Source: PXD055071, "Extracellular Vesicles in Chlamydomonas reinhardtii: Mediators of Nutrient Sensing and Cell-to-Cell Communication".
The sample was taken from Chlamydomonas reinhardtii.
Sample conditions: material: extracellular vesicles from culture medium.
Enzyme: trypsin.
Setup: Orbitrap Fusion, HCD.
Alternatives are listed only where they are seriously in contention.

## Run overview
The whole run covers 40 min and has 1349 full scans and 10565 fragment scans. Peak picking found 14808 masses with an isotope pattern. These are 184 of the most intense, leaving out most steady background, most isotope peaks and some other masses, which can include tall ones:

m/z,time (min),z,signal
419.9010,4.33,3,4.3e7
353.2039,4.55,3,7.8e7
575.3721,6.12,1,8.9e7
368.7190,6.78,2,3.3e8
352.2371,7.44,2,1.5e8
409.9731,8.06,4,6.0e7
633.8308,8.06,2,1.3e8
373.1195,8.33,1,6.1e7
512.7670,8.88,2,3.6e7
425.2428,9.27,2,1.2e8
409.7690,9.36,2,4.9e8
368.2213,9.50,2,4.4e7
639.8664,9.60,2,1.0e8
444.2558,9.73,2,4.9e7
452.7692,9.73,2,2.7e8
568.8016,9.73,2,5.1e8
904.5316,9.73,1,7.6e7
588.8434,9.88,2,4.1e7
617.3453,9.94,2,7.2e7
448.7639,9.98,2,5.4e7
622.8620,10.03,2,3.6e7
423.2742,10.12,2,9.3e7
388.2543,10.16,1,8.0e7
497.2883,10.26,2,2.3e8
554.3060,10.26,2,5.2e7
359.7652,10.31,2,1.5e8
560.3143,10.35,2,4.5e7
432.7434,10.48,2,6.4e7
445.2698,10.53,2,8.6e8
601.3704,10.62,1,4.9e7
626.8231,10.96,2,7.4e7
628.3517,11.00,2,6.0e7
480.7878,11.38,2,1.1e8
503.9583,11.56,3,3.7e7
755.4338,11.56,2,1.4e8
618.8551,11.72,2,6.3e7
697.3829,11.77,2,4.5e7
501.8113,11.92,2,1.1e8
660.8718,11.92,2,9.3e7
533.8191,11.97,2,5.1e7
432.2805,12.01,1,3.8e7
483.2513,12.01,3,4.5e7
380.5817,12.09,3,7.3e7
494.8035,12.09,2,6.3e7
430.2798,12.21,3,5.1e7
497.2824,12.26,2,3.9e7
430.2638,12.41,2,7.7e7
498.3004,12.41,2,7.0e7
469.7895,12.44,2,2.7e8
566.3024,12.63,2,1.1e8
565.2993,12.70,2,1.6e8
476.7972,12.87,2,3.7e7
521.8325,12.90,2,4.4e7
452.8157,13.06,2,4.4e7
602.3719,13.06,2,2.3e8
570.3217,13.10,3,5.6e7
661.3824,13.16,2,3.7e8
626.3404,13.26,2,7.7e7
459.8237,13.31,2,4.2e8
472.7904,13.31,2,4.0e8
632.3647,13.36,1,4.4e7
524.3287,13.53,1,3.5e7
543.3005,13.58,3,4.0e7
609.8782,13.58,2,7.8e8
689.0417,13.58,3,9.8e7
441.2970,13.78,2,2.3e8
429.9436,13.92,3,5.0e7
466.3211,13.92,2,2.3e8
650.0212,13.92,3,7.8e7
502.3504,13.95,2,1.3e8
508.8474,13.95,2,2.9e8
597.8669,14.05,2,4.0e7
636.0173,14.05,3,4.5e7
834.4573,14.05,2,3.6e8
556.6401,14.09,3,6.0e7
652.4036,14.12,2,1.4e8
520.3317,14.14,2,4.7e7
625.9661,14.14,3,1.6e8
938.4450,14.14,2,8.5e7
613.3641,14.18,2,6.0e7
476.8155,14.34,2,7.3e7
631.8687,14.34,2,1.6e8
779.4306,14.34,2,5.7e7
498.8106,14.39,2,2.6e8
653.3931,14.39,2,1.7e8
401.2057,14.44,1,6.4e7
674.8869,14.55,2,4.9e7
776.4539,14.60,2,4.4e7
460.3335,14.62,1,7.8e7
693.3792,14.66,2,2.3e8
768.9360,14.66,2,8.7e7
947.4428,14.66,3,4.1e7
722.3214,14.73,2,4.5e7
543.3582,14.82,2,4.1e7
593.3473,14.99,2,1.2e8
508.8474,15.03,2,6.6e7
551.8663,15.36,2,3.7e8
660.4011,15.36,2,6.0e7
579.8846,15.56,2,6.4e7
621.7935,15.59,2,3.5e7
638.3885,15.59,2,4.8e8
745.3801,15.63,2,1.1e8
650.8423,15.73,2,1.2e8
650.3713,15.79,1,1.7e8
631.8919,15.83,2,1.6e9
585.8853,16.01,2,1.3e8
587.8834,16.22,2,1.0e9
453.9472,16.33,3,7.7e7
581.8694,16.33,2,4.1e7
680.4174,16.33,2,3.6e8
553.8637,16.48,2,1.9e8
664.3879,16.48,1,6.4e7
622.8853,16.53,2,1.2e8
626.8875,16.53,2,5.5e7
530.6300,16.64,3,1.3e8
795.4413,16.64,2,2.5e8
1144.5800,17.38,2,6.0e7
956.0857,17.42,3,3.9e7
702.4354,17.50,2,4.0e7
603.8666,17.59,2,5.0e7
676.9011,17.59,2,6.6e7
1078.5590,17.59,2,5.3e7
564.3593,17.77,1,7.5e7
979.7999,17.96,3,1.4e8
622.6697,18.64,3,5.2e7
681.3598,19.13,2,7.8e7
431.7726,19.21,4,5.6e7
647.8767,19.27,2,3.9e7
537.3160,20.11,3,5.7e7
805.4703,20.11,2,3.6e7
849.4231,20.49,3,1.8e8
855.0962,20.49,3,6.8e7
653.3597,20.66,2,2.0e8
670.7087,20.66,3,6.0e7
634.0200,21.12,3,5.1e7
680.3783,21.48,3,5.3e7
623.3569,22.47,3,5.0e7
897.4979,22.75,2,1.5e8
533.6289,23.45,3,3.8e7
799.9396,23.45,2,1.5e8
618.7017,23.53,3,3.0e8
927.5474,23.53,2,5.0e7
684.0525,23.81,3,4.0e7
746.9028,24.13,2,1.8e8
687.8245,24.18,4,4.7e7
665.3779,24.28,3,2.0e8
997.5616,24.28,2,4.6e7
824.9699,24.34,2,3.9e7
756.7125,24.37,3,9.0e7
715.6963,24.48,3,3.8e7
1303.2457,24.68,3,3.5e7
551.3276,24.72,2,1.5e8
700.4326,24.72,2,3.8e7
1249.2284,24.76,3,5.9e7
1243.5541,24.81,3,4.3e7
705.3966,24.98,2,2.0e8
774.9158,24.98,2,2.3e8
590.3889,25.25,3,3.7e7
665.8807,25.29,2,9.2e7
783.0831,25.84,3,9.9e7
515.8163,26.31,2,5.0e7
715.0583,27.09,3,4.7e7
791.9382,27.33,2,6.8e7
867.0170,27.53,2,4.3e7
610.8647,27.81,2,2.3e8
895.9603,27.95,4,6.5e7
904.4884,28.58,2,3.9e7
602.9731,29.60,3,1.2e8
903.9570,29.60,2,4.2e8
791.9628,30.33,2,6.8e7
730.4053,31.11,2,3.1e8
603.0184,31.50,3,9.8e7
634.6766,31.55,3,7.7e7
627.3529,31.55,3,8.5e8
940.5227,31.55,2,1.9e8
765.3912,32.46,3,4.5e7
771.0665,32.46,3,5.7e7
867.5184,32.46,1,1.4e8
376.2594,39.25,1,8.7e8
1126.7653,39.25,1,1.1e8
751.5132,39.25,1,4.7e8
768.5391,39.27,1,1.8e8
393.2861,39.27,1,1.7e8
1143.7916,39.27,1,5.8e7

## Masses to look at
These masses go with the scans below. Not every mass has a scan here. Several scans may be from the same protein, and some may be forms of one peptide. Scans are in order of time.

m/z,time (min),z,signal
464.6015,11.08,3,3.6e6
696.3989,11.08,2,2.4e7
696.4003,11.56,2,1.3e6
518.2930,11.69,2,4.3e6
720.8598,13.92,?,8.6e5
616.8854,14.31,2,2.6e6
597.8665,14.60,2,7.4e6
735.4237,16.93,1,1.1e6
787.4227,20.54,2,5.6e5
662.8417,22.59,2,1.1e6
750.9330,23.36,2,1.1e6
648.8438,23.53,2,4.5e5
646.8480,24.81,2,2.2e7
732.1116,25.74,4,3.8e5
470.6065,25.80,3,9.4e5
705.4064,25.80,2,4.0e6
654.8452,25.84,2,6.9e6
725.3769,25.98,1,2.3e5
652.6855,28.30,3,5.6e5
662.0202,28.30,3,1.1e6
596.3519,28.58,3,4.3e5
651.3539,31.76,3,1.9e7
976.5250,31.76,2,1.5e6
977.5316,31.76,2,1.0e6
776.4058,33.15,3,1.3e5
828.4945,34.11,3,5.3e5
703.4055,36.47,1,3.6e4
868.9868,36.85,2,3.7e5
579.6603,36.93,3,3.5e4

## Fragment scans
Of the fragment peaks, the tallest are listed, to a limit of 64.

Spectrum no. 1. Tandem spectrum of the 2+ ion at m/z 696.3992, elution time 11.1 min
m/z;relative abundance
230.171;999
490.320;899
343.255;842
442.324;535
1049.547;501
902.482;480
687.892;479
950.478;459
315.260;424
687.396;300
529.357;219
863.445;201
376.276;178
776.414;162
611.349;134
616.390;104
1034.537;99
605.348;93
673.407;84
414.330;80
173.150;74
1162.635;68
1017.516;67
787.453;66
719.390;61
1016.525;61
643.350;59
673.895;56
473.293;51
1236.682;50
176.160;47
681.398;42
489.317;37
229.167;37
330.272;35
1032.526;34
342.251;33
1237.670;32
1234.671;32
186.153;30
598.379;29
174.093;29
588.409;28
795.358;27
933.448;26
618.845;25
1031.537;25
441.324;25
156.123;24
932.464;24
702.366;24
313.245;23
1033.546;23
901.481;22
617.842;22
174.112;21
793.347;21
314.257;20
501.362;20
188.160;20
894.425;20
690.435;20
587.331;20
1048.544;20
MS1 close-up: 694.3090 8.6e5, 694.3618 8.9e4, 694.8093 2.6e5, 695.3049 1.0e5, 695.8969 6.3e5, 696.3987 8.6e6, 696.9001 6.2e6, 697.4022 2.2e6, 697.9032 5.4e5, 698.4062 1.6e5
What each peak is: y1+ +K[TMT6plex] at 376.276 | y2+ +N at 490.320 | y3+ +D at 605.348 | y4+ +N at 719.390 | y5+ +G at 776.414 | y6+ +S at 863.445 | y7+ +S at 950.478 | y8+ +V at 1049.547 | b1+ +[TMT6plex]-I at 343.255 | b2+ +V at 442.324 | b3+ +S at 529.357 | b4+ +S at 616.390 | b5+ +G at 673.407 | b6+ +N at 787.453 | b7+ +D at 902.482 | b8+ +N at 1016.525 | y2-NH3+ at 473.293 | y4-NH3+ at 702.366 | y7-H2O+ at 932.464 | y7-NH3+ at 933.448 | y8-H2O+ at 1031.537 | y8-NH3+ at 1032.526 | b4-H2O+ at 598.379 | a1+ at 315.260 | a2+ at 414.330 | a3+ at 501.362 | prec-H2O++ at 687.396 | prec-NH3++ at 687.892 | intact tag at 230.171
Peptide call: [TMT6plex]-IVSSGNDNK[TMT6plex] (0.99)
Protein: Ion transport domain-containing protein (CHLRE_10g434600v5, A0A2K3DA34)

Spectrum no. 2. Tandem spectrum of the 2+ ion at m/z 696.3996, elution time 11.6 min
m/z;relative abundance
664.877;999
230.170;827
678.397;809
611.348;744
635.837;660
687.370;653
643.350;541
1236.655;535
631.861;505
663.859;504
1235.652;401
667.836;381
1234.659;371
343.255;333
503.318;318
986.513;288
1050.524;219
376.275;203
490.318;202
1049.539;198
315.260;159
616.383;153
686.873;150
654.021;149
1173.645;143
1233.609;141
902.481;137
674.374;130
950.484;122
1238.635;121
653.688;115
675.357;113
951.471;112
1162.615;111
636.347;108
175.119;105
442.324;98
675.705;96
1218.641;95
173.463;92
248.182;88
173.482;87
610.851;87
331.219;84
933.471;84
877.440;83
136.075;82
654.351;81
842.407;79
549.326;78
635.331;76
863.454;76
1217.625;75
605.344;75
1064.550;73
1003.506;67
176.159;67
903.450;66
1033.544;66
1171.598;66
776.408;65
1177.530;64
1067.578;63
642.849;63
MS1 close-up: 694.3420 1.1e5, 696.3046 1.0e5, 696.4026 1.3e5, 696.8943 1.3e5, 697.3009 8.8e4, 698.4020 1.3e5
Same precursor as scan 1. Recurring here: that scan's b7+, y1+, y2+, y3+, y5+, y6+, y7+ and y8+.
What each peak is: y1+ +K[TMT6plex] at 376.275 | y2+ +N at 490.318 | y3+ +D at 605.344 | y5+ +GN at 776.408 | y6+ +S at 863.454 | y7+ +S at 950.484 | y8+ +V at 1049.539 | b1+ +[TMT6plex]-I at 343.255 | b2+ +V at 442.324 | b4+ +SS at 616.383 | b7+ +GND at 902.481 | a1+ at 315.260 | intact tag at 230.170
Peptide call: [TMT6plex]-IVSSGNDNK[TMT6plex] (0.90)
Protein: Ion transport domain-containing protein (CHLRE_10g434600v5, A0A2K3DA34)

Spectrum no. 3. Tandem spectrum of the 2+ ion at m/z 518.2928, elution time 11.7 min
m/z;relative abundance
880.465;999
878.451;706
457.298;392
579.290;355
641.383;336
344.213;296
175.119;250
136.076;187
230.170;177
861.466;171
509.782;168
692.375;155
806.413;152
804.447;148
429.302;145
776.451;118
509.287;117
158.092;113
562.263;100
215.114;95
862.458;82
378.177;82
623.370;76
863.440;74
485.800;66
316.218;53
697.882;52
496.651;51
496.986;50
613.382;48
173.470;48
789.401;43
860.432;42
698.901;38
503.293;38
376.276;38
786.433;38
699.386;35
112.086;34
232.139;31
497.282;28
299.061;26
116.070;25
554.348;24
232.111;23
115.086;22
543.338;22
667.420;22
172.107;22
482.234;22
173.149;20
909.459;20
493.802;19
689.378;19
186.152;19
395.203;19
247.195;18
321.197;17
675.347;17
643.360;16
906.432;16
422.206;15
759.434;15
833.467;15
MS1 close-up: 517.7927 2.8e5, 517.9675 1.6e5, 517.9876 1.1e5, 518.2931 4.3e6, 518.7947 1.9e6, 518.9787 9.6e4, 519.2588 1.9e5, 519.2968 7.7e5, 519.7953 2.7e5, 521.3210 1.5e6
What each peak is: y1+ +R at 175.119 | y2+ +G at 232.139 | y3+ +Y at 395.203 | y4+ +S at 482.234 | y5+ +P at 579.290 | y6+ +L at 692.375 | b1+ +[TMT6plex]-N at 344.213 | b2+ +L at 457.298 | b3+ +P at 554.348 | b4+ +S at 641.383 | b5+ +Y at 804.447 | b6+ +G at 861.466 | y1-NH3+ at 158.092 | y2-NH3+ at 215.114 | y3-NH3+ at 378.177 | y5-NH3+ at 562.263 | y6-NH3+ at 675.347 | b4-H2O+ at 623.370 | b5-H2O+ at 786.433 | a1+ at 316.218 | a2+ at 429.302 | a5+ at 776.451 | a6+ at 833.467 | prec-H2O++ at 509.287 | prec-NH3++ at 509.782 | immonium R-NH3 at 112.086 | immonium Y at 136.076 | intact tag at 230.170
Peptide call: [TMT6plex]-NLPSYGR (0.99)
Protein: Ion transport domain-containing protein (CHLRE_10g434600v5, A0A2K3DA34)

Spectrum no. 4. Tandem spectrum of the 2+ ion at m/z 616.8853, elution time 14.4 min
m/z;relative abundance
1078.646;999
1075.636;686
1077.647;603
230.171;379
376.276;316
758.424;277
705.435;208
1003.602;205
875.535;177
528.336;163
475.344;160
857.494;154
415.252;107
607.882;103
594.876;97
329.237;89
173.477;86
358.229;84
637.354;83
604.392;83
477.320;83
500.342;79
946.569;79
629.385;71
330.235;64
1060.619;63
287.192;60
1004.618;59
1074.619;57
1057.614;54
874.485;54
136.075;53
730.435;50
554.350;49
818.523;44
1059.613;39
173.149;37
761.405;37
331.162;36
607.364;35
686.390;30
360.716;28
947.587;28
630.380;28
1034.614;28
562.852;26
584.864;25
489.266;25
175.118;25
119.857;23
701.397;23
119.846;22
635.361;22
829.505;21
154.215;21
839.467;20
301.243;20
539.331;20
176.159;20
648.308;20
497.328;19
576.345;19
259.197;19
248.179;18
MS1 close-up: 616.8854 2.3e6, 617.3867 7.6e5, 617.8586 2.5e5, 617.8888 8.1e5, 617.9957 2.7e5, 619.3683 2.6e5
What each peak is: y1+ +K[TMT6plex] at 376.276 | y2+ +V at 475.344 | y3+ +E at 604.392 | y4+ +T at 705.435 | y5+ +I at 818.523 | y6+ +G at 875.535 | y7+ +A at 946.569 | b1+ +[TMT6plex]-G at 287.192 | b2+ +A at 358.229 | b3+ +G at 415.252 | b4+ +I at 528.336 | b5+ +T at 629.385 | b6+ +E at 758.424 | b7+ +V at 857.494 | a1+ at 259.197 | a2+ at 330.235 | a4+ at 500.342 | a6+ at 730.435 | prec-H2O++ at 607.882 | intact tag at 230.171
Peptide call: [TMT6plex]-GAGITEVK[TMT6plex] (0.99)
Protein: Serine/threonine-protein phosphatase (CHLRE_09g391023v5, A0A2K3DE67)

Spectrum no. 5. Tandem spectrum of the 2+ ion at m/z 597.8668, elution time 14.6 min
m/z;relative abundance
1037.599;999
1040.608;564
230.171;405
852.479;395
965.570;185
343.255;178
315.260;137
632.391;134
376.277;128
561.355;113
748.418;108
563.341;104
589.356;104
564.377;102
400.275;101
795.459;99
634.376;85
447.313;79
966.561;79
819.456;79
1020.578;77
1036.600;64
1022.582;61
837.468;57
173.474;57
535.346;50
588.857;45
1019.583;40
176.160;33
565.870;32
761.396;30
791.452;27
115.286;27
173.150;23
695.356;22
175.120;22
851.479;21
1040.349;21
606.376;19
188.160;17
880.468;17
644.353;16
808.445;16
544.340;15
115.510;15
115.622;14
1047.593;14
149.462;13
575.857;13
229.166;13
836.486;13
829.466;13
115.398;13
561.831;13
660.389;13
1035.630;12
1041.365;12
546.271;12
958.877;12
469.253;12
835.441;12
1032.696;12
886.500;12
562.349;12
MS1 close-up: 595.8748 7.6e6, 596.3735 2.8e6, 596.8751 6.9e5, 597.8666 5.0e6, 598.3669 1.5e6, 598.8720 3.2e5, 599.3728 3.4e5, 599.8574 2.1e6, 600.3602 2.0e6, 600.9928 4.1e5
What each peak is: y1+ +K[TMT6plex] at 376.277 | y2+ +A at 447.313 | y3+ +N at 561.355 | y4+ +A at 632.391 | y5+ +Y at 795.459 | y6+ +G at 852.479 | b1+ +[TMT6plex]-L at 343.255 | b2+ +G at 400.275 | b3+ +Y at 563.341 | b4+ +A at 634.376 | b5+ +N at 748.418 | b6+ +A at 819.456 | a1+ at 315.260 | a3+ at 535.346 | prec-H2O++ at 588.857 | prec-NH3++ at 589.356 | intact tag at 230.171
Peptide call: [TMT6plex]-LGYANAK[TMT6plex] (0.99)
Protein: Elongation factor Tu, chloroplastic (CHLRE_02g098450v5, A8I232)

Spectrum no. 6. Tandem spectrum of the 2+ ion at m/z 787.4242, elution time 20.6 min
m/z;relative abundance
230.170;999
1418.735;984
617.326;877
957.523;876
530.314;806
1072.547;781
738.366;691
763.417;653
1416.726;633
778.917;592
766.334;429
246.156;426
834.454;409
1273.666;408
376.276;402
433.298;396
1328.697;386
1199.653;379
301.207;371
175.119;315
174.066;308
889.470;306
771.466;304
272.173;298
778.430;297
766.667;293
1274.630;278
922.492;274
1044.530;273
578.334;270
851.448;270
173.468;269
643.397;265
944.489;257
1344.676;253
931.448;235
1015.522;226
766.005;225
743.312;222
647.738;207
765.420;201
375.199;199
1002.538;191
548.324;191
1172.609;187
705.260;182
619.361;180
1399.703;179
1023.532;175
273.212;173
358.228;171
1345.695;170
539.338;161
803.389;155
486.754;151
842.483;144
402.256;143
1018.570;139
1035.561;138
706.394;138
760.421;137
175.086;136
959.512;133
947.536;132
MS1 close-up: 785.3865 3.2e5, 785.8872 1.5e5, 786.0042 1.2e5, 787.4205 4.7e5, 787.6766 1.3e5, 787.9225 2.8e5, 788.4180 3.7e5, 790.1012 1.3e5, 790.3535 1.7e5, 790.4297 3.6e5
What each peak is: y1+ +R at 175.119 | y2+ +A at 246.156 | y3+ +E at 375.199 | y5+ +LE at 617.326 | y7+ +AD at 803.389 | y8+ +Q at 931.448 | y9+ +L at 1044.530 | b1+ +[TMT6plex]-A at 301.207 | b2+ +T at 402.256 | b3+ +Q at 530.314 | b4+ +L at 643.397 | b5+ +Q at 771.466 | b6+ +A at 842.483 | b7+ +D at 957.523 | b9+ +LE at 1199.653 | b10+ +E at 1328.697 | a1+ at 273.212 | prec-NH3++ at 778.917 | intact tag at 230.170
Peptide call: [TMT6plex]-ATQLQADLEEAR (0.99)
Protein: C2 domain-containing protein (CHLRE_06g254850v5, A0A2K3DM86)

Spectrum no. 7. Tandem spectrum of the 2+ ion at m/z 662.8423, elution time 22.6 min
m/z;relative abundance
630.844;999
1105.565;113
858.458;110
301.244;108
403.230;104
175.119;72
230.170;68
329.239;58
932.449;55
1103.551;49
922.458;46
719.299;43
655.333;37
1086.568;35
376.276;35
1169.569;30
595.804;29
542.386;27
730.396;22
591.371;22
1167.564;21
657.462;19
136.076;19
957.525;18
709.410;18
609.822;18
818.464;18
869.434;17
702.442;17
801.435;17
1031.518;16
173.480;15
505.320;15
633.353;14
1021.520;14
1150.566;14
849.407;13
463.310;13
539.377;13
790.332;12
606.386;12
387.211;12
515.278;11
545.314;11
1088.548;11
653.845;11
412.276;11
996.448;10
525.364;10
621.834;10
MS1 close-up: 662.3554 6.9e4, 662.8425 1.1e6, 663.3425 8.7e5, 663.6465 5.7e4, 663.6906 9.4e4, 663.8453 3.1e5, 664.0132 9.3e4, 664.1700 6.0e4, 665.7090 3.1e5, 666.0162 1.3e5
What each peak is: y1+ +R at 175.119 | y3+ +VE at 403.230 | y6+ +LW[Dioxidation]D at 849.407 | y7+ +M[Oxidation] at 996.448 | b1+ +[TMT6plex]-V at 329.239 | b5+ at 922.458 | b6+ +V at 1021.520 | b7+ +E at 1150.566 | y5-NH3+ at 719.299 | y7-CH4SO+ at 932.449 | b2-CH4SO+ at 412.276 | b5-CH4SO+ at 858.458 | b6-CH4SO+ at 957.525 | b7-CH4SO+ at 1086.568 | a1+ at 301.244 | prec-CH4SO++ at 630.844 | intact tag at 230.170
Peptide call: [TMT6plex]-VM[Oxidation]LW[Dioxidation]DVER (0.85)
Protein: Ion transport domain-containing protein (CHLRE_10g434600v5, A0A2K3DA34)

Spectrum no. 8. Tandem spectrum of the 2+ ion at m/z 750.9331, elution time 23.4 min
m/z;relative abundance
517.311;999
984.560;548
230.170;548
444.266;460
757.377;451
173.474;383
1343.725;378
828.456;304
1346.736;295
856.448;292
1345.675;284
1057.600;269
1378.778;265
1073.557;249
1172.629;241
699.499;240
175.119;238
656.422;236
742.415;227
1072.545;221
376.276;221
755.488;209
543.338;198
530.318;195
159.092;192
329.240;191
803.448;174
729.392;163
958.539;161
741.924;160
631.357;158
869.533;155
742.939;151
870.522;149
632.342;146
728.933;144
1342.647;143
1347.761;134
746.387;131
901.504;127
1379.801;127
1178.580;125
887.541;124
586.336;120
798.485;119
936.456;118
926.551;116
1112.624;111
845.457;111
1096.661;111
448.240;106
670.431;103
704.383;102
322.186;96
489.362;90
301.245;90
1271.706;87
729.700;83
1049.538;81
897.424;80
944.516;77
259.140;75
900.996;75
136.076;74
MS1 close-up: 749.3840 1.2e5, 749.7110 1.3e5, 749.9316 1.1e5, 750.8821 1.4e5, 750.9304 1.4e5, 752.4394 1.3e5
What each peak is: y1+ +R at 175.119 | y5+ at 517.311 | y6+ +N[Deamidated] at 632.342 | y7+ +N at 746.387 | y8+ +V at 845.457 | y9+ +L at 958.539 | y10+ +V at 1057.600 | y11+ +D at 1172.629 | b1+ +[TMT6plex]-V at 329.240 | b2+ +D at 444.266 | b3+ +V at 543.338 | b4+ +L at 656.422 | b5+ +V at 755.488 | b6+ +N at 869.533 | b7+ +N[Deamidated] at 984.560 | b9+ +AG at 1112.624 | y2-NH3+ at 259.140 | a1+ at 301.245 | prec-H2O++ at 741.924 | prec-NH3++ at 742.415 | intact tag at 230.170
Peptide call: [TMT6plex]-VDVLVNN[Deamidated]AGITR (0.95)
Protein: 3-oxoacyl-[acyl-carrier-protein] reductase (CHLRE_03g172000v5, Q84X75)

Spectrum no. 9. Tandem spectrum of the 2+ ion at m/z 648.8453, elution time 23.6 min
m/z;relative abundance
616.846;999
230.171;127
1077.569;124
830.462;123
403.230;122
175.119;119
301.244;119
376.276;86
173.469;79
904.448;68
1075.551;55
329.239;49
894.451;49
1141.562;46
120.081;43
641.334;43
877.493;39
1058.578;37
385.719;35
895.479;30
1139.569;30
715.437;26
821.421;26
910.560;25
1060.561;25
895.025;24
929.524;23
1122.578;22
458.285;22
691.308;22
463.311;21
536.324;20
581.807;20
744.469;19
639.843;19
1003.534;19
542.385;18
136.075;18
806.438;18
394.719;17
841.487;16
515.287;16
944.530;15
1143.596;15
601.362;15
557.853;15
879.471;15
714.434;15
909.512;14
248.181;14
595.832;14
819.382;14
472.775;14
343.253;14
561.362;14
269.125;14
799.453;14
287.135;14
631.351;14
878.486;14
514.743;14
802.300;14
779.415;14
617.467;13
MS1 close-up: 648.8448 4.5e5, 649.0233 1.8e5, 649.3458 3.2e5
Compared with scan 7, this peptide measures about 27.99 Da lighter. The peaks in common include scan 7's b1+, y1+ and y3+. Shifted by that mass: that scan's b5+ to 894.451, b7+ to 1122.578, y6+ to 821.421.
What each peak is: y1+ +R at 175.119 | y3+ +VE at 403.230 | y6+ +LW[Trp->Kynurenin]D at 821.421 | b1+ +[TMT6plex]-V at 329.239 | b5+ at 894.451 | b7+ +VE at 1122.578 | y2-NH3+ at 287.135 | y5-NH3+ at 691.308 | y7-CH4SO+ at 904.448 | b4-CH4SO+ at 715.437 | b5-CH4SO+ at 830.462 | b6-CH4SO+ at 929.524 | b7-CH4SO+ at 1058.578 | a1+ at 301.244 | a3+ at 561.362 | prec-CH4SO++ at 616.846 | prec-H2O++ at 639.843 | intact tag at 230.171
Peptide call: [TMT6plex]-VM[Oxidation]LW[Trp->Kynurenin]DVER (0.85)
Protein: Ion transport domain-containing protein (CHLRE_10g434600v5, A0A2K3DA34)

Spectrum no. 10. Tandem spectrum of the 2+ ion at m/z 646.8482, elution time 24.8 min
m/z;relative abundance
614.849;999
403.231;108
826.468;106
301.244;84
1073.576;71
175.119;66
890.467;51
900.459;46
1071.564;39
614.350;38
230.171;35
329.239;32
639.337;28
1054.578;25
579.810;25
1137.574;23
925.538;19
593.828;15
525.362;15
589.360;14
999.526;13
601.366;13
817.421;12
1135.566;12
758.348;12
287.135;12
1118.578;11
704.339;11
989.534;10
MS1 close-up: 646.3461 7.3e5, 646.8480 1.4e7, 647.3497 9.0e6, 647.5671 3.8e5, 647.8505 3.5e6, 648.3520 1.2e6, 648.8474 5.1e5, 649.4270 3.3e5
Compared with scan 9, this peptide measures about 3.99 Da lighter. The peaks in common include scan 9's b1+, y1+ and y3+. Shifted by that mass: scan 9's b5+ to 890.467, b7+ to 1118.578, y6+ to 817.421.
What each peak is: y1+ +R at 175.119 | y3+ +VE at 403.231 | y5+ +WD at 704.339 | y6+ +L at 817.421 | b1+ +[TMT6plex]-V at 329.239 | b3+ +M[Oxidation]L at 589.360 | b5+ +WD at 890.467 | b6+ +V at 989.534 | b7+ +E at 1118.578 | y2-NH3+ at 287.135 | y7-CH4SO+ at 900.459 | b3-CH4SO+ at 525.362 | b5-CH4SO+ at 826.468 | b6-CH4SO+ at 925.538 | b7-CH4SO+ at 1054.578 | a1+ at 301.244 | prec-CH4SO++ at 614.849 | intact tag at 230.171
Peptide call: [TMT6plex]-VM[Oxidation]LWDVER (0.99)
Protein: Ion transport domain-containing protein (CHLRE_10g434600v5, A0A2K3DA34)

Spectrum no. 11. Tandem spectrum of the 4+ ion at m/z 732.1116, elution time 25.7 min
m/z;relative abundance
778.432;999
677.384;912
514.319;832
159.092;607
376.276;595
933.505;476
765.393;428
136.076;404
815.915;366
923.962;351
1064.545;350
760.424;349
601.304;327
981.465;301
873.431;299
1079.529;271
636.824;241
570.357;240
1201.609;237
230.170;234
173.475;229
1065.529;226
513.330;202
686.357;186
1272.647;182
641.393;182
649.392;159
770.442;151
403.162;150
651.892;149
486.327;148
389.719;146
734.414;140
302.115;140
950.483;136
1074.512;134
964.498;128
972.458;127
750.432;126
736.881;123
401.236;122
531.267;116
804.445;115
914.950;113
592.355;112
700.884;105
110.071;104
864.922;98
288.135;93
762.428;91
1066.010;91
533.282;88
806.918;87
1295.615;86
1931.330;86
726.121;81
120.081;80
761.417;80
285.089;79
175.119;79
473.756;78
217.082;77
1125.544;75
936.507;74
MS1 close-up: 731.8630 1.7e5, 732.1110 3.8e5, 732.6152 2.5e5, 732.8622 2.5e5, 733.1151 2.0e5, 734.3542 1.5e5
What each peak is: y1+ +K[TMT6plex] at 376.276 | y2+ +H at 513.330 | y3+ +G at 570.357 | y4+ +A at 641.393 | y5+ +E at 770.442 | y6+ +Y at 933.505 | y7+ +M at 1064.545 | y8+ +H at 1201.609 | y8++ at 601.304 | y9+ +A at 1272.647 | y9++ at 636.824 | y10++ +V at 686.357 | y11++ +T at 736.881 | y12++ +G at 765.393 | y13++ +T at 815.915 | y14++ +D at 873.431 | y15++ +T at 923.962 | y16++ +D at 981.465 | y17++ +W at 1074.512 | b2+ +[TMT6plex]-GN at 401.236 | b3+ +L at 514.319 | b4+ +Y at 677.384 | b5+ +T at 778.432 | b7+ +WD at 1079.529 | b9+ +TD at 1295.615 | y13-H2O++ at 806.918 | y14-NH3++ at 864.922 | y15-H2O++ at 914.950 | y16-H2O++ at 972.458 | b5-H2O+ at 760.424 | a3+ at 486.327 | a4+ at 649.392 | a5+ at 750.432 | int DT at 217.082 | int TW at 288.135 | int WD at 302.115 | int TWD at 403.162 | immonium H at 110.071 | immonium Y at 136.076 | immonium W at 159.092 | intact tag at 230.170
Peptide call: [TMT6plex]-GNLYTWDTDTGTVAHMYEAGHK[TMT6plex] (0.99)
Protein: Ion transport domain-containing protein (CHLRE_10g434600v5, A0A2K3DA34)

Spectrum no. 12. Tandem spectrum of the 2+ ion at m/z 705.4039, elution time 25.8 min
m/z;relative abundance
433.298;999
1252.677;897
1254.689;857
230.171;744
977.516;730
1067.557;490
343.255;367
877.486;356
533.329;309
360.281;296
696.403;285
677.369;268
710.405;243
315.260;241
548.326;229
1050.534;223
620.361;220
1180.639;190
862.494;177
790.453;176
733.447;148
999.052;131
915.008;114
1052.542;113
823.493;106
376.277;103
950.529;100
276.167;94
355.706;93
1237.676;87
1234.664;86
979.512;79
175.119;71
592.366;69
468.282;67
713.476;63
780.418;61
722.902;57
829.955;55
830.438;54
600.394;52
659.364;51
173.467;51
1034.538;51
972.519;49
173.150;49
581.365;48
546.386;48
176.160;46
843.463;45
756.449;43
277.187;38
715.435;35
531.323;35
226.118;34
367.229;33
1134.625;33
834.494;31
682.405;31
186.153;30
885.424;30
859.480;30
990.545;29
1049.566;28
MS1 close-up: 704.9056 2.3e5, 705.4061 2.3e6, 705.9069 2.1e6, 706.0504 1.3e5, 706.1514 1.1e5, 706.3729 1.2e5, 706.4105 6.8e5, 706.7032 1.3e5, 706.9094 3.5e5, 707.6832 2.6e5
What each peak is: y1+ +K[TMT6plex] at 376.277 | y2+ +G at 433.298 | y3+ +D at 548.326 | y4+ +E at 677.369 | y5+ +L at 790.453 | y6+ +S at 877.486 | y7+ +W[Trp->Kynurenin] at 1067.557 | b1+ +[TMT6plex]-L at 343.255 | b2+ +W[Trp->Kynurenin] at 533.329 | b3+ +S at 620.361 | b4+ +L at 733.447 | b5+ +E at 862.494 | b6+ +D at 977.516 | b7+ +G at 1034.538 | y4-H2O+ at 659.364 | y6-H2O+ at 859.480 | y7-NH3+ at 1050.534 | b4-H2O+ at 715.435 | a1+ at 315.260 | a3+ at 592.366 | a5+ at 834.494 | prec-H2O++ at 696.403 | intact tag at 230.171
Peptide call: [TMT6plex]-LW[Trp->Kynurenin]SLEDGK[TMT6plex] (0.90)
Protein: Ion transport domain-containing protein (CHLRE_10g434600v5, A0A2K3DA34)

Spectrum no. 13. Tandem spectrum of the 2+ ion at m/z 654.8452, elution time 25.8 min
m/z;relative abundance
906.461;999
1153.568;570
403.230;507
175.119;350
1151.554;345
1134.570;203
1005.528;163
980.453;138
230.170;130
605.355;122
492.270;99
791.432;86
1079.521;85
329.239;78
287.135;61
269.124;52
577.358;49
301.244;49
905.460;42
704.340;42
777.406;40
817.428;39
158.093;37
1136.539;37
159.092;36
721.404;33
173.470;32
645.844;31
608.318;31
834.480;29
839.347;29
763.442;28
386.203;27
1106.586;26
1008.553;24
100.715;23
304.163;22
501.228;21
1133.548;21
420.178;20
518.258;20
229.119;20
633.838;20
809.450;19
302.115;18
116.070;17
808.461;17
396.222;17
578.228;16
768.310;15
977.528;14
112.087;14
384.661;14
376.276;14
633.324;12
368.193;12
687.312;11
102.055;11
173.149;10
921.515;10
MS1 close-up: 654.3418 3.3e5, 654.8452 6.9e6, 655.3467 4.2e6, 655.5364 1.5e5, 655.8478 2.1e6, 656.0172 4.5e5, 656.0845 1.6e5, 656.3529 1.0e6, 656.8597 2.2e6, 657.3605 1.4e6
Against scan 7, the neutral mass is about 15.99 Da lighter. Shared peaks include scan 7's b1+, y1+ and y3+. Moved by the same mass: that scan's b5+ to 906.461, b6+ to 1005.528, b7+ to 1134.570, y7+ to 980.453.
What each peak is: y1+ +R at 175.119 | y2+ +E at 304.163 | y3+ +V at 403.230 | y4+ +D at 518.258 | y5+ +W at 704.340 | y6+ +L at 817.428 | y7+ +M[Dioxidation] at 980.453 | b1+ +[TMT6plex]-V at 329.239 | b2+ +M[Dioxidation] at 492.270 | b3+ +L at 605.355 | b4+ +W at 791.432 | b5+ +D at 906.461 | b6+ +V at 1005.528 | b7+ +E at 1134.570 | y1-NH3+ at 158.093 | y2-NH3+ at 287.135 | y3-NH3+ at 386.203 | y4-NH3+ at 501.228 | y5-NH3+ at 687.312 | a1+ at 301.244 | a3+ at 577.358 | a4+ at 763.442 | a6+ at 977.528 | prec-H2O++ at 645.844 | int VE at 229.119 | int WD at 302.115 | int M[Dioxidation]LWD at 578.228 | immonium E at 102.055 | immonium R-NH3 at 112.087 | immonium W at 159.092 | intact tag at 230.170
Peptide call: [TMT6plex]-VM[Dioxidation]LWDVER (0.90)
Protein: Ion transport domain-containing protein (CHLRE_10g434600v5, A0A2K3DA34)

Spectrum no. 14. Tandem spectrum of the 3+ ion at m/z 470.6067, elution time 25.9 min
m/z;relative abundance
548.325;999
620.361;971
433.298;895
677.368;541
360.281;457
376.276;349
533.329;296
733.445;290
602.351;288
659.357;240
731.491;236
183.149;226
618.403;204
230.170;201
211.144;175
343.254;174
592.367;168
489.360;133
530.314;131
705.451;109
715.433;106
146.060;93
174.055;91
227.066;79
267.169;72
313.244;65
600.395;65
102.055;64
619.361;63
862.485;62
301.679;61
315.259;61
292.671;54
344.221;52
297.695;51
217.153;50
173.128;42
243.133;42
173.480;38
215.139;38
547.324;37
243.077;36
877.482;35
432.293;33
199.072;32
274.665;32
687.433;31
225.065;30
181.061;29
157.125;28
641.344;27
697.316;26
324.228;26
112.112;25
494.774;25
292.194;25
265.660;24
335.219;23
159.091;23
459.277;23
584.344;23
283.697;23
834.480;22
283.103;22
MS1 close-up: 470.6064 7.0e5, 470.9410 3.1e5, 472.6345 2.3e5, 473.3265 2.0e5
The same neutral mass as scan 12, at another charge and at about the same time. Recurring here: that scan's b3+, b4+, b5+, y1+, y2+, y3+, y4+ and y6+.
What each peak is: y1+ +K[TMT6plex] at 376.276 | y2+ +G at 433.298 | y2++ at 217.153 | y3+ +D at 548.325 | y3++ at 274.665 | y4+ +E at 677.368 | y6+ +SL at 877.482 | b1+ +[TMT6plex]-L at 343.254 | b2+ +W[Trp->Kynurenin] at 533.329 | b3+ +S at 620.361 | b4+ +L at 733.445 | b5+ +E at 862.485 | y3-H2O+ at 530.314 | y3-H2O++ at 265.660 | y4-H2O+ at 659.357 | b3-H2O+ at 602.351 | b4-H2O+ at 715.433 | a1+ at 315.259 | a3+ at 592.367 | a4+ at 705.451 | int LE-CO at 215.139 | int LE at 243.133 | immonium E at 102.055 | immonium W at 159.091 | intact tag at 230.170
Peptide call: [TMT6plex]-LW[Trp->Kynurenin]SLEDGK[TMT6plex] (0.90)
Protein: Ion transport domain-containing protein (CHLRE_10g434600v5, A0A2K3DA34)

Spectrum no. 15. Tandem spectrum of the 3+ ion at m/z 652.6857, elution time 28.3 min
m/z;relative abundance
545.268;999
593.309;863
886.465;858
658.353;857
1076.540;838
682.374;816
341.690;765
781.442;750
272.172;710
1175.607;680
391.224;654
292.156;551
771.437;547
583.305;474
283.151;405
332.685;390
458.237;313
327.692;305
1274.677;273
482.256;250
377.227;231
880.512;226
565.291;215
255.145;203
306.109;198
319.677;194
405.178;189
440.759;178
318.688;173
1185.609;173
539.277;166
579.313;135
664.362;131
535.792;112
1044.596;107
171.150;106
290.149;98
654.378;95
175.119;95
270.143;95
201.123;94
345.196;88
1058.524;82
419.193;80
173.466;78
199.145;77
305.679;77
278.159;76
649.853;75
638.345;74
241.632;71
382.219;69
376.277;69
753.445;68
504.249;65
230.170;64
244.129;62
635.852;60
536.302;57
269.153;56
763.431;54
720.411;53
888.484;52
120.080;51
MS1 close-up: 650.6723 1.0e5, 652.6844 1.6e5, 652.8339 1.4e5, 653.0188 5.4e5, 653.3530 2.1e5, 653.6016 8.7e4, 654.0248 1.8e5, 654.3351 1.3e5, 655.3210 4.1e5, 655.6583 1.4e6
What each peak is: y1+ +R at 175.119 | y2+ +P at 272.172 | y4+ +GE at 458.237 | y5+ +S at 545.268 | y6+ +L at 658.353 | y7+ +L at 771.437 | y8+ +D at 886.465 | y9+ +W[Trp->Kynurenin] at 1076.540 | y10+ +V at 1175.607 | y11+ +V at 1274.677 | b1+ +[TMT6plex]-D at 345.196 | b2+ +H at 482.256 | b2++ at 241.632 | b3+ +T at 583.305 | b3++ at 292.156 | b4+ +V at 682.374 | b4++ at 341.690 | b5+ +V at 781.442 | b5++ at 391.224 | b6+ +V at 880.512 | b6++ at 440.759 | b7++ +W[Trp->Kynurenin] at 535.792 | b8+ +D at 1185.609 | b8++ at 593.309 | b9++ +L at 649.853 | y2-NH3+ at 255.145 | y9-H2O+ at 1058.524 | b3-H2O+ at 565.291 | b3-H2O++ at 283.151 | b4-H2O+ at 664.362 | b4-H2O++ at 332.685 | b5-H2O+ at 763.431 | b5-H2O++ at 382.219 | a4+ at 654.378 | a5+ at 753.445 | int VV-CO at 171.150 | int VV at 199.145 | int TV at 201.123 | int VW[Trp->Kynurenin] at 290.149 | int W[Trp->Kynurenin]D at 306.109 | int VW[Trp->Kynurenin]D at 405.178 | int W[Trp->Kynurenin]DL at 419.193 | int VVW[Trp->Kynurenin]D at 504.249 | intact tag at 230.170
Peptide call: [TMT6plex]-DHTVVVW[Trp->Kynurenin]DLLSGEPR (0.90)
Protein: Ion transport domain-containing protein (CHLRE_10g434600v5, A0A2K3DA34)

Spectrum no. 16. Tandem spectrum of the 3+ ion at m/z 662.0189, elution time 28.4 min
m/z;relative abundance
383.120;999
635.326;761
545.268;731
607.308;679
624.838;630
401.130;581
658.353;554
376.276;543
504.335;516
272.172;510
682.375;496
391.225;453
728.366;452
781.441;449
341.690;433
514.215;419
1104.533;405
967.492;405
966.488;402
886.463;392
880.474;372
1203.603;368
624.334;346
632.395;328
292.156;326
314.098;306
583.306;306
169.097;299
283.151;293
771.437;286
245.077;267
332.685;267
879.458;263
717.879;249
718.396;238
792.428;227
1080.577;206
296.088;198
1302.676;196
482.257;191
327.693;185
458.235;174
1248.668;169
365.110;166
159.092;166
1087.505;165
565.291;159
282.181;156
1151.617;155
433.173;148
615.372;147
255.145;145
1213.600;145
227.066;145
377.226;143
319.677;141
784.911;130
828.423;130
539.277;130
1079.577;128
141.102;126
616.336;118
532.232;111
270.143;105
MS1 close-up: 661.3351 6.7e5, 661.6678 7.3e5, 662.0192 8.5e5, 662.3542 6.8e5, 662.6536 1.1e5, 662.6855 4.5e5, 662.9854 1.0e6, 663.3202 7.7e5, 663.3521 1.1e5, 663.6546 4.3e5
Relative to scan 15, this peptide measures about 28.00 Da heavier. The peaks in common include that scan's b5+, b5++, y2+, y4+, y5+, y6+, y7+ and y8+. Shifted by that mass, divided by the ion's charge: that scan's b8+ to 1213.600, b8++ to 607.308, y9+ to 1104.533, y10+ to 1203.603, y11+ to 1302.676.
What each peak is: y2+ +PR at 272.172 | y4+ +GE at 458.235 | y5+ +S at 545.268 | y6+ +L at 658.353 | y7+ +L at 771.437 | y8+ +D at 886.463 | y9+ +W[Dioxidation] at 1104.533 | y10+ +V at 1203.603 | y11+ +V at 1302.676 | b2+ +[TMT6plex]-DH at 482.257 | b3+ +T at 583.306 | b3++ at 292.156 | b4+ +V at 682.375 | b4++ at 341.690 | b5+ +V at 781.441 | b5++ at 391.225 | b8+ +VW[Dioxidation]D at 1213.600 | b8++ at 607.308 | y2-NH3+ at 255.145 | y9-NH3+ at 1087.505 | b3-H2O+ at 565.291 | b3-H2O++ at 283.151 | b4-H2O++ at 332.685 | b7-H2O+ at 1080.577 | int VW[Dioxidation]D at 433.173 | immonium W at 159.092
Peptide call: [TMT6plex]-DHTVVVW[Dioxidation]DLLSGEPR (0.90)
Protein: Ion transport domain-containing protein (CHLRE_10g434600v5, A0A2K3DA34)

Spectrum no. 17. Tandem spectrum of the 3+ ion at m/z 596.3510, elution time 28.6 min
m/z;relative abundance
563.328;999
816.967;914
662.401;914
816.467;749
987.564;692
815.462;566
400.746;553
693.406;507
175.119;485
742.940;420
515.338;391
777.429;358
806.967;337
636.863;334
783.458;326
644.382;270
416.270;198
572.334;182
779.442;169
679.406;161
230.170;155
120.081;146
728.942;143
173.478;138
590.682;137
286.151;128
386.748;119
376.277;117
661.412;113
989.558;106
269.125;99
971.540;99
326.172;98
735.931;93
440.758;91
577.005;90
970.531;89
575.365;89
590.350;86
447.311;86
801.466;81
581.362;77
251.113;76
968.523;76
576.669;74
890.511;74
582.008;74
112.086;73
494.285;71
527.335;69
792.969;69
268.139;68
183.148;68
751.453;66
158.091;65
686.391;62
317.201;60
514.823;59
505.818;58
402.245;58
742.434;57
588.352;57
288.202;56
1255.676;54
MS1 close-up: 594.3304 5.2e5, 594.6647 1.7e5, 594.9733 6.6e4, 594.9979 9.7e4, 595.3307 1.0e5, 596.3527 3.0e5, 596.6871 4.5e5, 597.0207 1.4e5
What each peak is: y1+ +R at 175.119 | y3+ +VQ at 402.245 | y5+ +FL at 662.401 | y6+ +D at 777.429 | y7+ +L at 890.511 | y8+ +P at 987.564 | y8++ at 494.285 | y9++ +R at 572.334 | y11++ +VE at 686.391 | y12++ +V at 735.931 | b1+ +[TMT6plex]-S at 317.201 | b2+ +V at 416.270 | b3+ +V at 515.338 | b4+ +E at 644.382 | b5++ +R at 400.746 | b7++ +PL at 505.818 | b8++ +D at 563.328 | b9++ +F at 636.863 | b10++ +L at 693.406 | b11++ +V at 742.940 | b12++ +Q at 806.967 | y1-NH3+ at 158.091 | y2-NH3+ at 286.151 | y8-NH3+ at 970.531 | b5-NH3+ at 783.458 | b6-NH3++ at 440.758 | prec-H2O+++ at 590.350 | prec-NH3+++ at 590.682 | int PLD at 326.172 | immonium R-NH3 at 112.086 | immonium F at 120.081 | intact tag at 230.170 | y8-NH3+ M+1 at 971.540
Peptide call: [TMT6plex]-SVVERPLDFLVQR (0.99)
Protein: Uncharacterized protein (CHLRE_07g319300v5, A0A2K3DIY0)

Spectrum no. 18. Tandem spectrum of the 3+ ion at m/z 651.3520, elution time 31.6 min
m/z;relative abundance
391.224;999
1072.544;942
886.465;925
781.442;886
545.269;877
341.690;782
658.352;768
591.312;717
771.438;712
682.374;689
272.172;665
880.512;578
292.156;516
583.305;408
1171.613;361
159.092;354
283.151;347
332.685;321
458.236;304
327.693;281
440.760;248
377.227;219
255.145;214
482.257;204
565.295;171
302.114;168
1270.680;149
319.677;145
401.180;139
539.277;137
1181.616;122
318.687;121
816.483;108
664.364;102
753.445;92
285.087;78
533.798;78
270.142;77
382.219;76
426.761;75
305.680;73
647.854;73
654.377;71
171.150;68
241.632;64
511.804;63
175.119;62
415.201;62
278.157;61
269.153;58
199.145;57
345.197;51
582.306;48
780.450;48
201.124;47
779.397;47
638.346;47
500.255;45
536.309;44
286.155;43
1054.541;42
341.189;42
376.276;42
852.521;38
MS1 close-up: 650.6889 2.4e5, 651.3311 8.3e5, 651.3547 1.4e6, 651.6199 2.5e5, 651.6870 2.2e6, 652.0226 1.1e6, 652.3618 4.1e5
Compared with scan 15, the neutral mass is about 4.00 Da lighter. The peaks in common include scan 15's b6++, y1+, y2+, y4+, y5+, y6+, y7+ and y8+. Moved by the same mass, divided by the ion's charge: that scan's b7++ to 533.798, b8+ to 1181.616, b8++ to 591.312, b9++ to 647.854, y9+ to 1072.544.
What each peak is: y1+ +R at 175.119 | y2+ +P at 272.172 | y4+ +GE at 458.236 | y5+ +S at 545.269 | y6+ +L at 658.352 | y7+ +L at 771.438 | y8+ +D at 886.465 | y9+ +W at 1072.544 | y10+ +V at 1171.613 | y11+ +V at 1270.680 | b1+ +[TMT6plex]-D at 345.197 | b2+ +H at 482.257 | b2++ at 241.632 | b3+ +T at 583.305 | b3++ at 292.156 | b4+ +V at 682.374 | b4++ at 341.690 | b5+ +V at 781.442 | b5++ at 391.224 | b6+ +V at 880.512 | b6++ at 440.760 | b7++ +W at 533.798 | b8+ +D at 1181.616 | b8++ at 591.312 | b9++ +L at 647.854 | y2-NH3+ at 255.145 | y9-H2O+ at 1054.541 | b3-H2O+ at 565.295 | b3-H2O++ at 283.151 | b4-H2O+ at 664.364 | b4-H2O++ at 332.685 | b5-H2O++ at 382.219 | b8-H2O++ at 582.306 | a4+ at 654.377 | a5+ at 753.445 | a6+ at 852.521 | int VV-CO at 171.150 | int VV at 199.145 | int TV at 201.124 | int VW at 286.155 | int WD at 302.114 | int VWD at 401.180 | int WDL at 415.201 | immonium W at 159.092
Peptide call: [TMT6plex]-DHTVVVWDLLSGEPR (0.99)
Protein: Ion transport domain-containing protein (CHLRE_10g434600v5, A0A2K3DA34)

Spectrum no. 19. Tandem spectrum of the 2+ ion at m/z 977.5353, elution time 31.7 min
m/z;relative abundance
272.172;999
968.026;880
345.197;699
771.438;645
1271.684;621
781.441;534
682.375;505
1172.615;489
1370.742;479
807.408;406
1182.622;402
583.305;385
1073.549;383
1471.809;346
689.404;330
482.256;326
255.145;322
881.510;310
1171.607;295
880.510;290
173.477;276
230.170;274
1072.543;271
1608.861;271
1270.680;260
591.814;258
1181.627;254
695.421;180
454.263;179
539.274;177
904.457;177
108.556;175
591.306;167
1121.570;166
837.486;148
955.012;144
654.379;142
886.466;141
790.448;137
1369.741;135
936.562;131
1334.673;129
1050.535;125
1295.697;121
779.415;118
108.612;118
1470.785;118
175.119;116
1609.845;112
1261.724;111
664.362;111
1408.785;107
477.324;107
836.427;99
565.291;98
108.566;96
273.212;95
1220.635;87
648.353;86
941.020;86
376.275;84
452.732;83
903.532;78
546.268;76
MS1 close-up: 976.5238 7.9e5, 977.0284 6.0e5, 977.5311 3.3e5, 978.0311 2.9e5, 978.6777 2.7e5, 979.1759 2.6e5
What each peak is: y1+ +R at 175.119 | y2+ +P at 272.172 | y7+ at 771.438 | y8+ +D at 886.466 | y9+ +W at 1072.543 | y10+ +V at 1171.607 | y11+ +V at 1270.680 | y12+ +V at 1369.741 | y13+ +T at 1470.785 | b1+ +[TMT6plex]-D at 345.197 | b2+ +H at 482.256 | b3+ +T at 583.305 | b4+ +V at 682.375 | b5+ +V at 781.441 | b6+ +V at 880.510 | b8+ +WD at 1181.627 | b8++ at 591.306 | y2-NH3+ at 255.145 | b3-H2O+ at 565.291 | b4-H2O+ at 664.362 | a2+ at 454.263 | a4+ at 654.379 | intact tag at 230.170 | b6+ M+1 at 881.510 | y9+ M+1 at 1073.549 | y10+ M+1 at 1172.615 | b8+ M+1 at 1182.622 | y11+ M+1 at 1271.684 | y12+ M+1 at 1370.742
Peptide call: [TMT6plex]-DHTVVVWDLLSGEPR with an M+2 precursor (0.90)
Protein: Ion transport domain-containing protein (CHLRE_10g434600v5, A0A2K3DA34)

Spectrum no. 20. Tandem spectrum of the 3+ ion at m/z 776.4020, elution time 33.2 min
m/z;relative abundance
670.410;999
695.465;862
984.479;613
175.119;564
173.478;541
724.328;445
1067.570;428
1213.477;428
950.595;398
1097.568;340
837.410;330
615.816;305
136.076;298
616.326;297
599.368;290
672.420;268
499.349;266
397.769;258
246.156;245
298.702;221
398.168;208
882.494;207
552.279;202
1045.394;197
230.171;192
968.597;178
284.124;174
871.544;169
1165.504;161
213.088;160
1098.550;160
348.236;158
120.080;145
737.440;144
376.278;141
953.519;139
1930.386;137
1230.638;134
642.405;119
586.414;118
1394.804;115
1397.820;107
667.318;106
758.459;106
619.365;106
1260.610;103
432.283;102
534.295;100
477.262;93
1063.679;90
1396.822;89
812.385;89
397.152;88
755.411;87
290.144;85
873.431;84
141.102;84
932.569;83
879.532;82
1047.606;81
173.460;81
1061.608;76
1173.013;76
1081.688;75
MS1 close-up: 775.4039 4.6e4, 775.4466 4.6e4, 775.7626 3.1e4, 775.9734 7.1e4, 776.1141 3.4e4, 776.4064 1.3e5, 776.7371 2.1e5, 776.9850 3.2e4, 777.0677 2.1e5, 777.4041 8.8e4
What each peak is: y1+ +R at 175.119 | y2+ +D at 290.144 | y4+ +YV at 552.279 | y6+ +GD at 724.328 | y7+ +L at 837.410 | y8+ +F at 984.479 | y9+ +L at 1097.568 | y10+ +Y at 1260.610 | b4+ at 599.368 | b5+ +A at 670.410 | b7+ +PD at 882.494 | b8+ +A at 953.519 | b9+ +N at 1067.570 | b10+ +Y at 1230.638 | int APD at 284.124 | int PDAN at 398.168 | immonium F at 120.080 | immonium Y at 136.076 | intact tag at 230.171
Peptide call: [TMT6plex]-IAGQAPDANYLFLGDYVDR (0.99)
Protein: Serine/threonine-protein phosphatase (CHLRE_09g391023v5, A0A2K3DE67)

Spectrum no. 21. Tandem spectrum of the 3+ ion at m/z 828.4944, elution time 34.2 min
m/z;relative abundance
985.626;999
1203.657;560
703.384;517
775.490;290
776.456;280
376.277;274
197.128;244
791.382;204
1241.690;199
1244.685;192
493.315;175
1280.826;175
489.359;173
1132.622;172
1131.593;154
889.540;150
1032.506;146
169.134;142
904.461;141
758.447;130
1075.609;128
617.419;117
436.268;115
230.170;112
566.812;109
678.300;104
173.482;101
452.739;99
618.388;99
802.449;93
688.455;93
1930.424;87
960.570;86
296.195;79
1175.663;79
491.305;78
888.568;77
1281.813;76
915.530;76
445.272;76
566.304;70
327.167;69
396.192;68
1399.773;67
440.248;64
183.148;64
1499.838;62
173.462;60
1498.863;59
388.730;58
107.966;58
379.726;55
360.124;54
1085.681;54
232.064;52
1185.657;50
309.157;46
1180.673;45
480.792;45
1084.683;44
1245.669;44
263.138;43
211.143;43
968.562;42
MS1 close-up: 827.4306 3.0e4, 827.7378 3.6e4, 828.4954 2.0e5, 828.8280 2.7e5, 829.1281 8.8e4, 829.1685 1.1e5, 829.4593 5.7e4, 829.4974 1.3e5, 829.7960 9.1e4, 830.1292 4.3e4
What each peak is: y1+ +K[TMT6plex] at 376.277 | y2+ +L at 489.359 | y3+ +Q at 617.419 | y4+ +A at 688.455 | y5+ +S at 775.490 | y6+ +I at 888.568 | y7+ +P at 985.626 | y7++ at 493.315 | y8+ +V at 1084.683 | y10+ +PV at 1280.826 | b3+ +[TMT6plex]-FIQ at 618.388 | b5+ +GT at 776.456 | b6+ +I at 889.540 | b7+ +A at 960.570 | b8+ +D at 1075.609 | b9+ +G at 1132.622 | b10+ +A at 1203.657 | b12+ +PV at 1399.773 | b13+ +V at 1498.863 | y6-NH3++ at 436.268 | b5-H2O+ at 758.447 | b10-H2O+ at 1185.657 | a10+ at 1175.663 | int PV-CO at 169.134 | int PI-CO at 183.148 | int PV at 197.128 | int PI at 211.143 | int PVV at 296.195 | intact tag at 230.170 | y8+ M+1 at 1085.681
Peptide call: [TMT6plex]-FIQGTIADGAPVVPISAQLK[TMT6plex] (0.99)
Protein: Elongation factor Tu, chloroplastic (CHLRE_02g098450v5, A8I232)

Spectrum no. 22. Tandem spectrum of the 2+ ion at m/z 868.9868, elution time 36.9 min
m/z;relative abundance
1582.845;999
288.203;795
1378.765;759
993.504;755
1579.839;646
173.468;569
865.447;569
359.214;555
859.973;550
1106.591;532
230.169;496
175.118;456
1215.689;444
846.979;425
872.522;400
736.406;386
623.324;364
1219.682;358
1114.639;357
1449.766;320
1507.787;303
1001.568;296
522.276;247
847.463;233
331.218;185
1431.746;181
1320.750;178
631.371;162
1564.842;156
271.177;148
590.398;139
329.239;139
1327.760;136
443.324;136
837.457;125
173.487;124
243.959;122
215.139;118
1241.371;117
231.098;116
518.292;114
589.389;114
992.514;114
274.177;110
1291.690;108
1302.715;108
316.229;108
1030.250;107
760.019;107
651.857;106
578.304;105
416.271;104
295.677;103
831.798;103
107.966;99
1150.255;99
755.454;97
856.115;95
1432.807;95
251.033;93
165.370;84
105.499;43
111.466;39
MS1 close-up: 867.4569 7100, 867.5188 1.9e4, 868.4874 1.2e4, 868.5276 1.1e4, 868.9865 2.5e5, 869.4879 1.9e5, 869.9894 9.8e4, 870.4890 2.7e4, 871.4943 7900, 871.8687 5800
What each peak is: y1+ +R at 175.118 | y2+ +I at 288.203 | y4+ +TE at 518.292 | y5+ +L at 631.371 | y7+ +QL at 872.522 | y8+ +E at 1001.568 | y9+ +L at 1114.639 | y10+ +T at 1215.689 | y11+ +Y at 1378.765 | b1+ +[TMT6plex]-E at 359.214 | b2+ +Y at 522.276 | b3+ +T at 623.324 | b4+ +L at 736.406 | b5+ +E at 865.447 | b6+ +Q at 993.504 | b7+ +L at 1106.591 | b8+ +L at 1219.682 | b10+ +TE at 1449.766 | y2-NH3+ at 271.177 | b9-H2O+ at 1302.715 | b10-H2O+ at 1431.746 | a1+ at 331.218 | a5+ at 837.457 | prec-H2O++ at 859.973 | int TL at 215.139 | int TE at 231.098 | intact tag at 230.169
Peptide call: [TMT6plex]-EYTLEQLLTEIR (0.99)
Protein: Ubiquitin-conjugating enzyme E2 isoform (UBCX, Q8VZX3)

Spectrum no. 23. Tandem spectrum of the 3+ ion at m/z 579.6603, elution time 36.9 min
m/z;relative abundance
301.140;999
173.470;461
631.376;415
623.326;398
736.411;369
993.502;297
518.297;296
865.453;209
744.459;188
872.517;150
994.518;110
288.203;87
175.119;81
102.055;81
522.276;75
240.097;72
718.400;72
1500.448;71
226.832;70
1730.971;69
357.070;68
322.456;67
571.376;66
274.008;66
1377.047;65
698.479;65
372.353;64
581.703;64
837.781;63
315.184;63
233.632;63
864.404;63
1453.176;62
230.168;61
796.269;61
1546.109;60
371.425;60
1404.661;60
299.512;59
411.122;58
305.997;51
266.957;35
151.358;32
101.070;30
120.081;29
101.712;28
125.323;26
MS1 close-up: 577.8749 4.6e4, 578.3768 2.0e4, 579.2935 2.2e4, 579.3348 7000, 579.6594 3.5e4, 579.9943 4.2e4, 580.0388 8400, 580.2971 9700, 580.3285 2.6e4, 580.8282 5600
The same neutral mass as scan 22, in a different charge state and at about the same time. The peaks in common include that scan's b4+, b5+, b6+, y1+, y2+, y4+, y5+ and y7+.
What each peak is: y1+ +R at 175.119 | y2+ +I at 288.203 | y4+ +TE at 518.297 | y5+ +L at 631.376 | y6+ +L at 744.459 | y7+ +Q at 872.517 | b2+ +[TMT6plex]-EY at 522.276 | b3+ +T at 623.326 | b4+ +L at 736.411 | b5+ +E at 865.453 | b6+ +Q at 993.502 | b4-H2O+ at 718.400 | immonium Q at 101.070 | immonium E at 102.055 | intact tag at 230.168
Peptide call: [TMT6plex]-EYTLEQLLTEIR (0.99)
Protein: Ubiquitin-conjugating enzyme E2 isoform (UBCX, Q8VZX3)

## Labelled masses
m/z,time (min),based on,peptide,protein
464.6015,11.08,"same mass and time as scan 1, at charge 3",[TMT6plex]-IVSSGNDNK[TMT6plex],Ion transport domain-containing protein (A0A2K3DA34)
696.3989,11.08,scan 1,[TMT6plex]-IVSSGNDNK[TMT6plex],Ion transport domain-containing protein (A0A2K3DA34)
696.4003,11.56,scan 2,[TMT6plex]-IVSSGNDNK[TMT6plex],Ion transport domain-containing protein (A0A2K3DA34)
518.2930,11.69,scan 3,[TMT6plex]-NLPSYGR,Ion transport domain-containing protein (A0A2K3DA34)
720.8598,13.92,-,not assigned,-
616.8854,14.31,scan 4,[TMT6plex]-GAGITEVK[TMT6plex],Serine/threonine-protein phosphatase (A0A2K3DE67)
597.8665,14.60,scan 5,[TMT6plex]-LGYANAK[TMT6plex],"Elongation factor Tu, chloroplastic (A8I232)"
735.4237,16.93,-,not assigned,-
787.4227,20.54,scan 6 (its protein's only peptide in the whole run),[TMT6plex]-ATQLQADLEEAR,C2 domain-containing protein (A0A2K3DM86) (rests on one peptide)
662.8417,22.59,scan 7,[TMT6plex]-VM[Oxidation]LW[Dioxidation]DVER,Ion transport domain-containing protein (A0A2K3DA34)
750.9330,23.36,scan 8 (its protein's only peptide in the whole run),[TMT6plex]-VDVLVNN[Deamidated]AGITR,3-oxoacyl-[acyl-carrier-protein] reductase (Q84X75) (rests on one peptide)
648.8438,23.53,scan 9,[TMT6plex]-VM[Oxidation]LW[Trp->Kynurenin]DVER,Ion transport domain-containing protein (A0A2K3DA34)
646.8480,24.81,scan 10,[TMT6plex]-VM[Oxidation]LWDVER,Ion transport domain-containing protein (A0A2K3DA34)
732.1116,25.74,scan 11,[TMT6plex]-GNLYTWDTDTGTVAHMYEAGHK[TMT6plex],Ion transport domain-containing protein (A0A2K3DA34)
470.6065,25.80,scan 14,[TMT6plex]-LW[Trp->Kynurenin]SLEDGK[TMT6plex],Ion transport domain-containing protein (A0A2K3DA34)
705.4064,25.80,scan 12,[TMT6plex]-LW[Trp->Kynurenin]SLEDGK[TMT6plex],Ion transport domain-containing protein (A0A2K3DA34)
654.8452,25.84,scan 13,[TMT6plex]-VM[Dioxidation]LWDVER,Ion transport domain-containing protein (A0A2K3DA34)
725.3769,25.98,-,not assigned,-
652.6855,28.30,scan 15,[TMT6plex]-DHTVVVW[Trp->Kynurenin]DLLSGEPR,Ion transport domain-containing protein (A0A2K3DA34)
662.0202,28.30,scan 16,[TMT6plex]-DHTVVVW[Dioxidation]DLLSGEPR,Ion transport domain-containing protein (A0A2K3DA34)
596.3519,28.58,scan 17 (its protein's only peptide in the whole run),[TMT6plex]-SVVERPLDFLVQR,Uncharacterized protein (A0A2K3DIY0) (rests on one peptide)
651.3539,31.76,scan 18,[TMT6plex]-DHTVVVWDLLSGEPR,Ion transport domain-containing protein (A0A2K3DA34)
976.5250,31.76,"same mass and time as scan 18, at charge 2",[TMT6plex]-DHTVVVWDLLSGEPR,Ion transport domain-containing protein (A0A2K3DA34)
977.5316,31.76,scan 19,[TMT6plex]-DHTVVVWDLLSGEPR with an M+2 precursor,Ion transport domain-containing protein (A0A2K3DA34)
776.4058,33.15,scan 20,[TMT6plex]-IAGQAPDANYLFLGDYVDR,Serine/threonine-protein phosphatase (A0A2K3DE67)
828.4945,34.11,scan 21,[TMT6plex]-FIQGTIADGAPVVPISAQLK[TMT6plex],"Elongation factor Tu, chloroplastic (A8I232)"
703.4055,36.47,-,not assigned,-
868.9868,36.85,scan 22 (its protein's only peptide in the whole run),[TMT6plex]-EYTLEQLLTEIR,UBCX (rests on one peptide)
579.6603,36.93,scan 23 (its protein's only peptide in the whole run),[TMT6plex]-EYTLEQLLTEIR,UBCX (rests on one peptide)

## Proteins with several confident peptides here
- Scans 1, 2, 3, 7, 9, 10, 11, 12, 13, 14, 15, 16, 18 and 19: 6 peptides of Ion transport domain-containing protein (CHLRE_10g434600v5, A0A2K3DA34). These scans cover residues 158-179, 189-195, 204-218, 288-296, 341-348 and 423-430 of its 1857 residues.
- Scans 4 and 20: 2 peptides of Serine/threonine-protein phosphatase (CHLRE_09g391023v5, A0A2K3DE67). These scans cover residues 75-93 and 300-307 of its 315 residues.
- Scans 5 and 21: 2 peptides of Elongation factor Tu, chloroplastic (CHLRE_02g098450v5, A8I232). These scans cover residues 74-80 and 201-220 of its 462 residues.